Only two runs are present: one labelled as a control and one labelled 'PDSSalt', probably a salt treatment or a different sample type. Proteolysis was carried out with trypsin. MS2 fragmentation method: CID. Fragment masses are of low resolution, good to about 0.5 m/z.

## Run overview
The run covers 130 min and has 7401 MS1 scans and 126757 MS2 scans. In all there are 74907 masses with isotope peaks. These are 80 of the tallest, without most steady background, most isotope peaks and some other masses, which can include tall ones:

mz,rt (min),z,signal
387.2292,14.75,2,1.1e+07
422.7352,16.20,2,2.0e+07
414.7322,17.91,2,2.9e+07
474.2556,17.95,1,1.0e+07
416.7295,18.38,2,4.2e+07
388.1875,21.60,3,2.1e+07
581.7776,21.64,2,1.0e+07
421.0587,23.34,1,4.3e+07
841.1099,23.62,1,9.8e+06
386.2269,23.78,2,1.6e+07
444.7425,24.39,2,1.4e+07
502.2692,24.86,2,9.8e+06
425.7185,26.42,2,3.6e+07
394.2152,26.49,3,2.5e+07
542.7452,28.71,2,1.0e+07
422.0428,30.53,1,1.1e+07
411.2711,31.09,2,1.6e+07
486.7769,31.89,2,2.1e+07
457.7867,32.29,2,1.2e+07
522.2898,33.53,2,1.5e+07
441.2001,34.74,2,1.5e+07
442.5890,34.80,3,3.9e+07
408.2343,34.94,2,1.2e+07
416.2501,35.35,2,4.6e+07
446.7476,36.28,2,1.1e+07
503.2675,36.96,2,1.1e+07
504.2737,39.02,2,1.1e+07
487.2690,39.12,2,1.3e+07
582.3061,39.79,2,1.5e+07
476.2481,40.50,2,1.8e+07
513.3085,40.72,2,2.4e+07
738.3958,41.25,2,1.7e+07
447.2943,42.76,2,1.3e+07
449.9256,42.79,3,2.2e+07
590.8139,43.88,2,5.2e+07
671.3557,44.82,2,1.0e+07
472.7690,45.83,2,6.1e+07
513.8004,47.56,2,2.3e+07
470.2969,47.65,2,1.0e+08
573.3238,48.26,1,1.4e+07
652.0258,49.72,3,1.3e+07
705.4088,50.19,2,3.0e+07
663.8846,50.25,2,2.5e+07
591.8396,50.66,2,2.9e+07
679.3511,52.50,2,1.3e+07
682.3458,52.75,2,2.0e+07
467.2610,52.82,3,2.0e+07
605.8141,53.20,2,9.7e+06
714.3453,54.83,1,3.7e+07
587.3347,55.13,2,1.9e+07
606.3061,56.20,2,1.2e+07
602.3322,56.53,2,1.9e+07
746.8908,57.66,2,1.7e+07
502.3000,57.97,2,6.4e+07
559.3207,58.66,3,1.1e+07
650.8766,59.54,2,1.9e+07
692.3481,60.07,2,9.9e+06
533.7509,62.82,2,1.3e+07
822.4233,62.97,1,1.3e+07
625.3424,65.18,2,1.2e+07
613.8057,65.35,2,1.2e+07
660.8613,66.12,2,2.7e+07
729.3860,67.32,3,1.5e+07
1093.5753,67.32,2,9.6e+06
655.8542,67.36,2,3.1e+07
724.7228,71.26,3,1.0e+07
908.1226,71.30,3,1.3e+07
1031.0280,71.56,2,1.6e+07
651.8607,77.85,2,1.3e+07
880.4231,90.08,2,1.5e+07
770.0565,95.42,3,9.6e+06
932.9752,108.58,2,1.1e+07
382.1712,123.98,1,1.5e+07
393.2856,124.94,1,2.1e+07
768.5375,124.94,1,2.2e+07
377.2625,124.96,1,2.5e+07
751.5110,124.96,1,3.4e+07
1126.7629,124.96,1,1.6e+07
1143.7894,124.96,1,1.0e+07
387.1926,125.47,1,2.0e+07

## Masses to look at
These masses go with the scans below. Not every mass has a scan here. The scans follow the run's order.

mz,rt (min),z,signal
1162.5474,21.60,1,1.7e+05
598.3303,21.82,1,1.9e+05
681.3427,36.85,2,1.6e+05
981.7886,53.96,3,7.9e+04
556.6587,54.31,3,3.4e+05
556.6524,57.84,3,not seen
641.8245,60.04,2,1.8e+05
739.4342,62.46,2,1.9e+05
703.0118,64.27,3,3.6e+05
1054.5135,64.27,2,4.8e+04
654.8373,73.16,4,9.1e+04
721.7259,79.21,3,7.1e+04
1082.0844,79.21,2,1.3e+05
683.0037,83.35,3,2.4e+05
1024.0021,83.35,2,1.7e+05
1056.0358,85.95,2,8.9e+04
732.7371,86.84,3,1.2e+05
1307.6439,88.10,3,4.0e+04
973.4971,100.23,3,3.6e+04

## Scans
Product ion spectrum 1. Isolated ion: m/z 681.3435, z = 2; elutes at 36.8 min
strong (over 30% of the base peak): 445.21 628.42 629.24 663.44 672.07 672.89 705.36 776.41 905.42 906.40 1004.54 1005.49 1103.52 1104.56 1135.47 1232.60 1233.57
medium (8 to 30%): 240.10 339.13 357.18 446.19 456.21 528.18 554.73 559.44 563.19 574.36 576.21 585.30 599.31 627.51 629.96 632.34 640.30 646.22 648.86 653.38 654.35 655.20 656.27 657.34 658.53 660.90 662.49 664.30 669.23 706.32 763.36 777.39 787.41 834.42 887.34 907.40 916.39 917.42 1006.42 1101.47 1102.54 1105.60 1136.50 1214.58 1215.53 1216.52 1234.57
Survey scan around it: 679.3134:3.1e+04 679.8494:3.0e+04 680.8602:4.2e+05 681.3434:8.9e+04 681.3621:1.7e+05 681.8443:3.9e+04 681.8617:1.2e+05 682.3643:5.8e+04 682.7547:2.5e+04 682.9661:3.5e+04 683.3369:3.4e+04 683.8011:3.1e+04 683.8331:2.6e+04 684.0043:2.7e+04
Possible sequences:
1. LLDGEATVGETEK 85%
2. KEVVNSENDISK 5%
Another sequence also explains some of the peaks.
Fragment ions (best match): 672.07 = parent-H2O++ | 1135.47 = y(11) | 662.49 = y(6) | 563.19 = y(5) | 834.42 = y(8) | 763.36 = y(7) | 599.31 = b(6) | 1136.50 = y(11) iso1 | 528.18 = b(5)

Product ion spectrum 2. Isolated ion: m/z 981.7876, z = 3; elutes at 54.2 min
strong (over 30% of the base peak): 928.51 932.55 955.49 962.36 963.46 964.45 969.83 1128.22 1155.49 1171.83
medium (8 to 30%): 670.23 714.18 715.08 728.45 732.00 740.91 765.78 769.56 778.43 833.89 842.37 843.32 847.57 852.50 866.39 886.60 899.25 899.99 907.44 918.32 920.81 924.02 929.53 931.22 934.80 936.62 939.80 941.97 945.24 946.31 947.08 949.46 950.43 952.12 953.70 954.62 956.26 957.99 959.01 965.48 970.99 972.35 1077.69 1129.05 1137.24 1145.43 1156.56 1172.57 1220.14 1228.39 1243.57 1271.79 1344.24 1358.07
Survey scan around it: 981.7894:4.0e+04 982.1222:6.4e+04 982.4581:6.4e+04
Possible sequences:
1. QEGSSLSTNVQEQQGSKPLC(+57.02)DFSNFR 90%
Fragment ions: 1171.83 = y(20)++ | 1128.22 = y(19)++ | 1155.49 = y(9) | 1228.39 = y(21)++ | 1077.69 = y(18)++ | 1156.56 = y(9) iso1 | 1271.79 = y(22)++ | 1243.57 = b(12)-NH3 | 670.23 = y(5) | 778.43 = y(13)++ or b(15)-H2O++ | 945.24 = y(7)

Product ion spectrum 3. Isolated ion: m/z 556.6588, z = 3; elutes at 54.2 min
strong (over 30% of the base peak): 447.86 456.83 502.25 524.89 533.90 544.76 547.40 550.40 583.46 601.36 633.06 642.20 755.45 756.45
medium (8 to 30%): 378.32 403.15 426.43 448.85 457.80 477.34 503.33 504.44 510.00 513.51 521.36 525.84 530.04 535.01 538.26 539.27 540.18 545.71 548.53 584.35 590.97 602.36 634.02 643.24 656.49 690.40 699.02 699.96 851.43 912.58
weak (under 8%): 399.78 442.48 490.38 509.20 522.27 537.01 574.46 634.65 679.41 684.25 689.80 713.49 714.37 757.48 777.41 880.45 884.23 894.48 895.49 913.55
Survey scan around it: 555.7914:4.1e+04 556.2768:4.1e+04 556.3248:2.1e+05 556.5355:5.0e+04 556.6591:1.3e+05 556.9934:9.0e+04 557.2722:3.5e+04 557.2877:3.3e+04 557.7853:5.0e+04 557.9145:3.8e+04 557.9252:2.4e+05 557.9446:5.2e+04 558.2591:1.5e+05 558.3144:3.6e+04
Possible sequences:
1. RGDVTILPTLVVNNR via the M+1 peak 99%
Fragment ions: 550.40 = parent-H2O+++ | 583.46 = b(11)++ | 456.83 = y(8)++ | 755.45 = b(7) | 533.90 = b(10)++ | 633.06 = b(12)++ | 601.36 = y(5) | 502.25 = y(4) | 642.20 = b(6) | 756.45 = b(7) iso1 | 403.15 = y(3) | 912.58 = y(8) | 378.32 = b(7)++ | 602.36 = y(5) iso1 | 503.33 = y(4) iso1 | 643.24 = b(6) iso1 | 513.51 = y(9)++ | 690.40 = b(13)++ | 477.34 = b(9)++ | 913.55 = y(8) iso1 | 894.48 = y(8)-H2O | 714.37 = y(6)

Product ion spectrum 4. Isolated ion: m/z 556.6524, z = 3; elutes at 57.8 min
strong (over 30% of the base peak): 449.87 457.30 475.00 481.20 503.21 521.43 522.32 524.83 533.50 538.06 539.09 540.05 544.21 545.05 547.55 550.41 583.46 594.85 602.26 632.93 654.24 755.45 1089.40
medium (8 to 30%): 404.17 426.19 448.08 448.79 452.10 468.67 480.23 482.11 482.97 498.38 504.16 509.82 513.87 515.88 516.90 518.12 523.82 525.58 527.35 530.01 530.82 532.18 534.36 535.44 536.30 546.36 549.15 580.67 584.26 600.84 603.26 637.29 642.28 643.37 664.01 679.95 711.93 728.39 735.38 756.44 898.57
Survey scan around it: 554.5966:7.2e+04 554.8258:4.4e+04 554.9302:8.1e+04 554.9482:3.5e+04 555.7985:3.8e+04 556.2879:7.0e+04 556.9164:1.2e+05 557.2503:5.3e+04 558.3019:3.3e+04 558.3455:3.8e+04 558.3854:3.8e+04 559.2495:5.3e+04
Possible sequences:
1. RGDVTILPTLVVNN(+0.98)R 75%
2. RGDVTILPTLVVN(+0.98)NR 20%
These differ only in where the modification sits.
Fragment ions (best match): 583.46 = b(11)++ | 457.30 = y(8)++ | 632.93 = b(12)++ | 755.45 = b(7) | 503.21 = y(4) | 602.26 = y(5) | 404.17 = y(3) | 504.16 = y(4) iso1 | 642.28 = b(6) | 513.87 = y(9)++ | 603.26 = y(5) iso1

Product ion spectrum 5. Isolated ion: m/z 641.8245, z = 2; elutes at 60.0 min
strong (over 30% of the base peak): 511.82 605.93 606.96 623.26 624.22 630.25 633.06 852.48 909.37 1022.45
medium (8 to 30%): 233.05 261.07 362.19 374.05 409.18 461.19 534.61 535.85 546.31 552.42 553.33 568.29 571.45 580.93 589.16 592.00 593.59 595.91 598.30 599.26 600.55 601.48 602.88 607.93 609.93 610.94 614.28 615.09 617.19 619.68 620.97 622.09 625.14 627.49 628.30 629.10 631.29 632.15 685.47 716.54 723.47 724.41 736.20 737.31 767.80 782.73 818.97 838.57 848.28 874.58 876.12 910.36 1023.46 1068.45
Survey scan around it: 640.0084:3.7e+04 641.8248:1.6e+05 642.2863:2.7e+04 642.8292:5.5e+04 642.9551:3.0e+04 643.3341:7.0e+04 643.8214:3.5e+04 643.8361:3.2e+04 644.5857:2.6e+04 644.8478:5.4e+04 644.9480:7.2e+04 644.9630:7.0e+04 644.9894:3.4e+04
Possible sequences:
1. FLLGDVNDYAR 99%
Fragment ions: 511.82 = y(9)++ | 1022.45 = y(9) | 909.37 = y(8) | 633.06 = parent-H2O++ | 852.48 = y(7) | 1023.46 = y(9) iso1 | 261.07 = b(2) | 910.36 = y(8) iso1 | 233.05 = a(2) | 737.31 = y(6) | 568.29 = y(10)++ | 546.31 = b(5) | 409.18 = y(3)

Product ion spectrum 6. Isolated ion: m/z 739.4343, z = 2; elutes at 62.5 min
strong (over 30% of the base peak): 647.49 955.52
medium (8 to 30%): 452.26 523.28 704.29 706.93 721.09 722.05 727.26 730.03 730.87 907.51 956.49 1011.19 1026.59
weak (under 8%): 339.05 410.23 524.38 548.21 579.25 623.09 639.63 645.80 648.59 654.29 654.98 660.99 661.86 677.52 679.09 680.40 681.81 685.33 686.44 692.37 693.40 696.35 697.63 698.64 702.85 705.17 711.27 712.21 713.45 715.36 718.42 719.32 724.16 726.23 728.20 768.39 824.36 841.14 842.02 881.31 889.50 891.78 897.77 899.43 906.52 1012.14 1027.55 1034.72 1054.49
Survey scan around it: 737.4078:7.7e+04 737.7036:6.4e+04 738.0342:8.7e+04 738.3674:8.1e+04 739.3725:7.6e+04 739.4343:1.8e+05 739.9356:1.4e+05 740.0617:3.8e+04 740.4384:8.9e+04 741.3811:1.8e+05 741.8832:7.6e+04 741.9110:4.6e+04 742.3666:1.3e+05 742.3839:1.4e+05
Possible sequences:
1. ALPAVAPLPALTESK 55%
Fragment ions: 647.49 = y(13)++ | 955.52 = y(9) | 523.28 = b(6) | 704.29 = y(14)++ | 1026.59 = y(10) | 956.49 = y(9) iso1 | 452.26 = b(5) | 727.26 = y(7)-H2O | 1027.55 = y(10) iso1 | 728.20 = y(7)-H2O iso1 | 715.36 = b(8)-H2O | 524.38 = b(6) iso1

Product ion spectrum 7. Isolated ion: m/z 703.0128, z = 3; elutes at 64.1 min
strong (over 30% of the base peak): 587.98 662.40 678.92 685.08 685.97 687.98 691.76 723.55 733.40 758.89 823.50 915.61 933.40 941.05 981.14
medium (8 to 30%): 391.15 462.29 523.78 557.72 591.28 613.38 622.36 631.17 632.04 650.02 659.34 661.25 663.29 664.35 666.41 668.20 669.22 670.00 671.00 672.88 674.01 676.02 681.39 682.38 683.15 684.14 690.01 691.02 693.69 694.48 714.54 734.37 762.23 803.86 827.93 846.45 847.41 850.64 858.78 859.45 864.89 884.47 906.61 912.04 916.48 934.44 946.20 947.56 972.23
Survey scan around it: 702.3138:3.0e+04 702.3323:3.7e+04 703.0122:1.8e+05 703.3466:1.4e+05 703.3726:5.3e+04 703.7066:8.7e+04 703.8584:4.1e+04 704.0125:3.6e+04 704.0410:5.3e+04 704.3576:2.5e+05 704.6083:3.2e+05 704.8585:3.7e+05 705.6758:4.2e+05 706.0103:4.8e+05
Possible sequences:
1. NKEEESSELQSLAAEALMK 99%
Fragment ions: 733.40 = y(7) | 678.92 = b(12)-H2O++ | 687.98 = b(12)++ | 915.61 = b(17)++ | 662.40 = y(6) | 981.14 = b(18)++ | 723.55 = b(13)++ | 933.40 = b(8) or y(9) | 587.98 = y(11)++ or b(10)++ | 758.89 = b(14)++ | 823.50 = b(15)++ | 846.45 = y(8) | 591.28 = y(5) | 631.17 = b(11)++ | 734.37 = y(7) iso1 | 462.29 = y(4) | 523.78 = b(9)++ | 803.86 = y(15)++ | 663.29 = y(6) iso1 | 391.15 = y(3)

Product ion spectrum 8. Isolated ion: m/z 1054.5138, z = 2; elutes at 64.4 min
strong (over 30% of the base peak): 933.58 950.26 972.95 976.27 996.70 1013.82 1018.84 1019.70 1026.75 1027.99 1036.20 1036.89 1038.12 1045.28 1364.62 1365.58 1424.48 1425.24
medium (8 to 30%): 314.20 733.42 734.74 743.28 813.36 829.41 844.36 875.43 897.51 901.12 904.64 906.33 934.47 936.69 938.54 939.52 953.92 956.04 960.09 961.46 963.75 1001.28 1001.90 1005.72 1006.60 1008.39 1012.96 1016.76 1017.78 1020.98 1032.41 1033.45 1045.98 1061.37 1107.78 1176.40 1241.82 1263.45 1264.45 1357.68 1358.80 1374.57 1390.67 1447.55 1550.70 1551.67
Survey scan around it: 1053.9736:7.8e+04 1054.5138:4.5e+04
Possible sequences:
1. NKEEESSELQSLAAEALMK via the M+1 peak 35%
Fragment ions: 1045.28 = parent-H2O++ | 933.58 = y(9) | 1390.67 = y(13) | 733.42 = y(7) | 1061.37 = y(10) | 1357.68 = b(12)-NH3 | 1374.57 = b(12) | 829.41 = y(8)-NH3 | 934.47 = y(9) iso1 | 1358.80 = b(12)-NH3 iso1

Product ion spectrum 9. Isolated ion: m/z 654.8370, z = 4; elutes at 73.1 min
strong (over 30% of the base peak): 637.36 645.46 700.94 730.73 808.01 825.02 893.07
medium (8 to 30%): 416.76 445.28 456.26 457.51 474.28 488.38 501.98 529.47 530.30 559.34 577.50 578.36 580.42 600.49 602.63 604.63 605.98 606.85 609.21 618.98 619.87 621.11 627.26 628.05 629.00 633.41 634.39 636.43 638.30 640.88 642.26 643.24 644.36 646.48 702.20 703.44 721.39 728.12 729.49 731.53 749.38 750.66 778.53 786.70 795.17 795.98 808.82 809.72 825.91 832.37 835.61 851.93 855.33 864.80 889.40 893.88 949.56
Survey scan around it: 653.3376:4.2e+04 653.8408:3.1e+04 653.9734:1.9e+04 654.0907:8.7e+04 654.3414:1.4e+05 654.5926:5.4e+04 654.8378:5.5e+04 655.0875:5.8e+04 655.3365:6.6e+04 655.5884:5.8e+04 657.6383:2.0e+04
Possible sequences:
1. GSNLHPLLGIDVWEHAYYLQYK 99%
Fragment ions: 825.02 = y(20)+++ | 808.01 = y(12)++ | 893.07 = y(14)++ | 700.94 = y(10)++ | 750.66 = y(11)++ | 501.98 = b(10)++ | 832.37 = b(8) | 559.34 = b(11)++ | 889.40 = b(9) | 949.56 = y(15)++

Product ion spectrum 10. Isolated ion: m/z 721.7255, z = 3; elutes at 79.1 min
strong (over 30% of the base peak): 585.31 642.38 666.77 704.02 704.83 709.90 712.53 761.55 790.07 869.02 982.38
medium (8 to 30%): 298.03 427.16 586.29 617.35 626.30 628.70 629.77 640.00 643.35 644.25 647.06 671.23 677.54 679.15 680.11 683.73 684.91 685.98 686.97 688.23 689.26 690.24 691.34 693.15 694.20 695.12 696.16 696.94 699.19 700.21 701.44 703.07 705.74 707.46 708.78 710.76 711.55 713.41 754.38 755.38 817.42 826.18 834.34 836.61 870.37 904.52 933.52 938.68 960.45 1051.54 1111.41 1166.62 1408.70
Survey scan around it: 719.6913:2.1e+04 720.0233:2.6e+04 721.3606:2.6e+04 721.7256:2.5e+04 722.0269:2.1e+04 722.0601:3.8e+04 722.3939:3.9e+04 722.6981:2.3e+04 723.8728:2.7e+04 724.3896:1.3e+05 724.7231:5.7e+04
Possible sequences:
1. AIIEPGNQEVEIDLGPISLR 90%
Fragment ions: 642.38 = y(6) | 790.07 = b(15)++ | 585.31 = y(5) | 704.83 = b(13)++ | 761.55 = b(14)++ | 869.02 = y(16)++ | 643.35 = y(6) iso1 | 695.12 = b(7) | 586.29 = y(5) iso1 | 427.16 = b(4) | 933.52 = y(17)++ | 870.37 = y(8) | 1408.70 = b(13) | 1051.54 = b(10) | 755.38 = y(7) | 696.16 = b(7) iso1 | 671.23 = y(12)++ | 298.03 = b(3) | 938.68 = b(18)++

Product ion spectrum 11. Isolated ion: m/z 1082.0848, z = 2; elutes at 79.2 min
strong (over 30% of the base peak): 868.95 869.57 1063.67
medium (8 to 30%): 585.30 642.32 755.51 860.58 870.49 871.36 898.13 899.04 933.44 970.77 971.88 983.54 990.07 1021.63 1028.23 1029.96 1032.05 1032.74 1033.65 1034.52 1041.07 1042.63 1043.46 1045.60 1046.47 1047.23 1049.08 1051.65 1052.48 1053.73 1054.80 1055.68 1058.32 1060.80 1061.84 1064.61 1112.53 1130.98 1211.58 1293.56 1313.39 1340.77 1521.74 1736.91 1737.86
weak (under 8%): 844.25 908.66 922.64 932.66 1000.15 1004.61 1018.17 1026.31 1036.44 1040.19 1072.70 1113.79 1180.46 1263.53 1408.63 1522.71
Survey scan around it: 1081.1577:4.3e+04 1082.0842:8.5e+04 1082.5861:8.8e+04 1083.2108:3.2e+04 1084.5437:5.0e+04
Same neutral mass as scan 10, in a different charge state and at about the same time. Shared peaks include scan 10's b(13), y(5), y(6), y(7), y(8), y(16)++ and y(17)++.
Possible sequences:
1. AIIEPGNQEVEIDLGPISLR 99%
Fragment ions: 868.95 = y(16)++ | 933.44 = y(17)++ | 870.49 = y(8) | 642.32 = y(6) | 1736.91 = y(16) | 1521.74 = b(14) | 1293.56 = b(12) | 1046.47 = y(19)++ | 1112.53 = y(10) | 1211.58 = y(11) | 1737.86 = y(16) iso1 | 755.51 = y(7) | 983.54 = y(9) | 871.36 = y(8) iso1 | 990.07 = y(18)++ | 585.30 = y(5) | 1340.77 = y(12) | 1522.71 = b(14) iso1 | 1180.46 = b(11) | 1408.63 = b(13)

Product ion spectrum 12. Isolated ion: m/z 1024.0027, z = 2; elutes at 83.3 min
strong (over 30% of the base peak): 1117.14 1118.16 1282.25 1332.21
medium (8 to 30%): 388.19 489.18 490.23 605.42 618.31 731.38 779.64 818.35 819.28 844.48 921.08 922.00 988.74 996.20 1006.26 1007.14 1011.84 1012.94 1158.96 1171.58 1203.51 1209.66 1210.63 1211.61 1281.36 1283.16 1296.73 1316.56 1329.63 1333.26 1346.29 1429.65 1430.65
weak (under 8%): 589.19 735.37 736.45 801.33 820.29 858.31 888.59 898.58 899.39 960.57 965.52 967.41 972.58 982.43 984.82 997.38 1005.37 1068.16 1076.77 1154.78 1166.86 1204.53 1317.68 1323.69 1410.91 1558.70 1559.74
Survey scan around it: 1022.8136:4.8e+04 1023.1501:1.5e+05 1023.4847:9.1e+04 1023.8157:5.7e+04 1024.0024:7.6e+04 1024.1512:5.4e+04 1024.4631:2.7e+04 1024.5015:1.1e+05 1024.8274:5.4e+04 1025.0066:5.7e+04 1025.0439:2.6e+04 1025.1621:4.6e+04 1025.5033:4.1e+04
Possible sequences:
1. (+42.01)-AEQFAESANNVIIEEVNK 90%
Fragment ions: 489.18 = y(4) | 1203.51 = b(11) | 731.38 = y(6) | 1171.58 = y(10) | 1316.56 = b(12) | 1429.65 = b(13) | 1329.63 = y(12) | 844.48 = y(7) | 618.31 = y(5) | 1430.65 = b(13) iso1 | 1317.68 = b(12) iso1 | 589.19 = b(5) | 858.31 = b(8)-H2O | 1559.74 = b(14) iso1 | 1204.53 = b(11) iso1 | 1558.70 = b(14) | 967.41 = y(17)++

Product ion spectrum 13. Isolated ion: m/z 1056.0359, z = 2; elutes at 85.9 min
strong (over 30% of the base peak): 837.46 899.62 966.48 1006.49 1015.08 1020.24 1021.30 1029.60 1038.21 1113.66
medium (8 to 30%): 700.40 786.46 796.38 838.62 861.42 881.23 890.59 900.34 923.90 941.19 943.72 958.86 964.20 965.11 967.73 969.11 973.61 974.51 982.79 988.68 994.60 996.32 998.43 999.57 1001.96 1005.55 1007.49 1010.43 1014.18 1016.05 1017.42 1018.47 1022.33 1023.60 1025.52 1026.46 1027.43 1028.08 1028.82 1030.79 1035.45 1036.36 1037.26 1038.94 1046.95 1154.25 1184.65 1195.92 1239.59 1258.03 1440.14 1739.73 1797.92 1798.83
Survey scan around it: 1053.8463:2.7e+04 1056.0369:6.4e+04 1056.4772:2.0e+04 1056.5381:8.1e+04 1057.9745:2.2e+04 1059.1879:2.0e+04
Possible sequences:
1. (+42.01)-ASLPEEEEAFEHTLLVVR 99%
Fragment ions: 899.62 = y(15)++ | 837.46 = y(7) | 1113.66 = y(9) | 966.48 = y(8) | 1797.92 = y(15) | 999.57 = y(17)++ | 1184.65 = y(10) | 838.62 = y(7) iso1 | 998.43 = b(9) | 1798.83 = y(15) iso1 | 1046.95 = parent-H2O++ | 969.11 = b(17)++ | 786.46 = y(13)++ | 700.40 = y(6)

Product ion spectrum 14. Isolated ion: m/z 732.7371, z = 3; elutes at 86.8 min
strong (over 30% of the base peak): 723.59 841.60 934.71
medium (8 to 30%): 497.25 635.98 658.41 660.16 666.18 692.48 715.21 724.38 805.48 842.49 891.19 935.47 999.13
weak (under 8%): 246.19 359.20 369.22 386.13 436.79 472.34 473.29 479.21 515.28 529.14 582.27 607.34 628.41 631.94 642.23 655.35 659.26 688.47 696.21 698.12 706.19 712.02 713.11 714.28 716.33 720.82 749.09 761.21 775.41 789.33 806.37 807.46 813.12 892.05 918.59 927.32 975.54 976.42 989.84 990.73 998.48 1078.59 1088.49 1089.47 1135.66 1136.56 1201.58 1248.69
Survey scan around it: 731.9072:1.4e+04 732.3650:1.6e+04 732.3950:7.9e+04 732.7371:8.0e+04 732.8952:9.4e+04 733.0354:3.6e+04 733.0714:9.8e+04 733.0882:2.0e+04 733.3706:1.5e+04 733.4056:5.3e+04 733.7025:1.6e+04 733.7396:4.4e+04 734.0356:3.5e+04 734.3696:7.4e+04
Possible sequences:
1. SLQSVGQIIGEVLRPLDSER 99%
Fragment ions: 841.60 = y(15)++ | 934.71 = y(17)++ | 666.18 = y(18)+++ | 660.16 = y(18)-H2O+++ | 891.19 = y(16)++ | 692.48 = y(12)++ | 635.98 = y(11)++ | 497.25 = b(5)-H2O | 749.09 = y(13)++ | 998.48 = y(18)++ | 515.28 = b(5) | 813.12 = y(14)++ | 607.34 = y(10)++

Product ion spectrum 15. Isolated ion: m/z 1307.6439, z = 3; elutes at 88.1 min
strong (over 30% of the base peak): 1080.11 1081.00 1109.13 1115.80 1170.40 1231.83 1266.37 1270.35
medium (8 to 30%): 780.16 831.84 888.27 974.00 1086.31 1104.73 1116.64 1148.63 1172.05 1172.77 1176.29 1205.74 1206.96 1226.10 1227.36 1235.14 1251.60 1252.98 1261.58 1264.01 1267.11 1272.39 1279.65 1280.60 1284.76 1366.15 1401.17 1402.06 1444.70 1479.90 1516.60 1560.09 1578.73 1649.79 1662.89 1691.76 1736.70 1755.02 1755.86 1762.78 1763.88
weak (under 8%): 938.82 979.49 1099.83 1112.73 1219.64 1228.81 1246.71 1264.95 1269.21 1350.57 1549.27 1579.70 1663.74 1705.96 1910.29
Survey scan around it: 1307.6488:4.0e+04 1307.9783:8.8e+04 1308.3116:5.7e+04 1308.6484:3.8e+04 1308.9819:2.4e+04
Possible sequences:
1. (+42.01)-ADPSPSPPTAASASDALLAPDATLPAAAPDLDKEFGFQR 90%
Fragment ions: 1231.83 = y(37)+++ | 1080.11 = y(20)++ | 1115.80 = y(21)++ | 1270.35 = y(38)+++ | 1109.13 = y(33)+++ | 1170.40 = y(35)+++ or b(25)-H2O++ | 1279.65 = b(14) | 1280.60 = b(14) iso1 | 1662.89 = y(33)++ | 1762.78 = b(19) | 1172.05 = y(22)++ | 888.27 = y(16)++ | 1401.17 = y(27)++ | 1479.90 = y(29)++ | 1205.74 = b(26)-H2O++ | 1755.02 = y(35)++ | 974.00 = y(18)++ | 1264.01 = y(24)++ or y(38)-H2O+++ | 1251.60 = a(14) | 1763.88 = b(19) iso1 | 1261.58 = b(14)-H2O | 1691.76 = b(18) | 1578.73 = b(17) | 1736.70 = b(36)++ | 1444.70 = y(28)++ | 938.82 = y(17)++ | 1579.70 = b(17) iso1 | 1228.81 = y(23)++ | 1219.64 = y(23)-H2O++

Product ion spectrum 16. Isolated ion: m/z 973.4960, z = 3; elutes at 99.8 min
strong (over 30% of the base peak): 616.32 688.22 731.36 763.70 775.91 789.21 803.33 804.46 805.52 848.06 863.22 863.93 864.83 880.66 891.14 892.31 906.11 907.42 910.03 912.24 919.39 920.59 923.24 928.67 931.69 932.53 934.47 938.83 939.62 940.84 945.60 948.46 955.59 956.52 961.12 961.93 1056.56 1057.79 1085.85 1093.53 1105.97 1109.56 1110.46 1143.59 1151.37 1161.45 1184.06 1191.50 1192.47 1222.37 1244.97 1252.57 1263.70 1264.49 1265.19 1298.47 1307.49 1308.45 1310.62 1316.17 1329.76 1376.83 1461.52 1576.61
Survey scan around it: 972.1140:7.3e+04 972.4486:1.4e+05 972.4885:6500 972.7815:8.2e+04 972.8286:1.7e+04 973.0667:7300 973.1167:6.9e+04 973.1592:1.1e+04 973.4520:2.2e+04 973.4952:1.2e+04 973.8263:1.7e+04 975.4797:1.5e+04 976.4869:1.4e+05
Possible sequences:
1. LEGLPAMVQAVLSDDNAVQLEATTQFR via the M+2 peak 75%
Fragment ions: 804.46 = y(14)++ | 863.22 = b(17)++ | 939.62 = b(9) | 1298.47 = b(25)++ | 1263.70 = y(11) | 1252.57 = y(23)++ | 1109.56 = b(11) | 1093.53 = y(9) | 848.06 = y(15)++

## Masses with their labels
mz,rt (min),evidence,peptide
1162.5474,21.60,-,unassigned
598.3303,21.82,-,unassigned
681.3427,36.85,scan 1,LLDGEATVGETEK
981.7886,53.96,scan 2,QEGSSLSTNVQEQQGSKPLC(+57.02)DFSNFR
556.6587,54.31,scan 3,RGDVTILPTLVVNNR via the M+1 peak
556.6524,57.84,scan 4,RGDVTILPTLVVNN(+0.98)R (site uncertain)
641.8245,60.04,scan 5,FLLGDVNDYAR
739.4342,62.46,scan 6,ALPAVAPLPALTESK (uncertain)
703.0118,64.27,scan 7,NKEEESSELQSLAAEALMK
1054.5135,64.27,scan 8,NKEEESSELQSLAAEALMK via the M+1 peak (only a guess)
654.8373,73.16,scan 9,GSNLHPLLGIDVWEHAYYLQYK
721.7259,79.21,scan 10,AIIEPGNQEVEIDLGPISLR
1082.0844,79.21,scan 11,AIIEPGNQEVEIDLGPISLR
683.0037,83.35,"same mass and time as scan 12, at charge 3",(+42.01)-AEQFAESANNVIIEEVNK
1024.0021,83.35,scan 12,(+42.01)-AEQFAESANNVIIEEVNK
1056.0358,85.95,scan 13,(+42.01)-ASLPEEEEAFEHTLLVVR
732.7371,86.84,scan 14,SLQSVGQIIGEVLRPLDSER
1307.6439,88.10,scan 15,(+42.01)-ADPSPSPPTAASASDALLAPDATLPAAAPDLDKEFGFQR
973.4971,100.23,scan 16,LEGLPAMVQAVLSDDNAVQLEATTQFR via the M+2 peak (uncertain)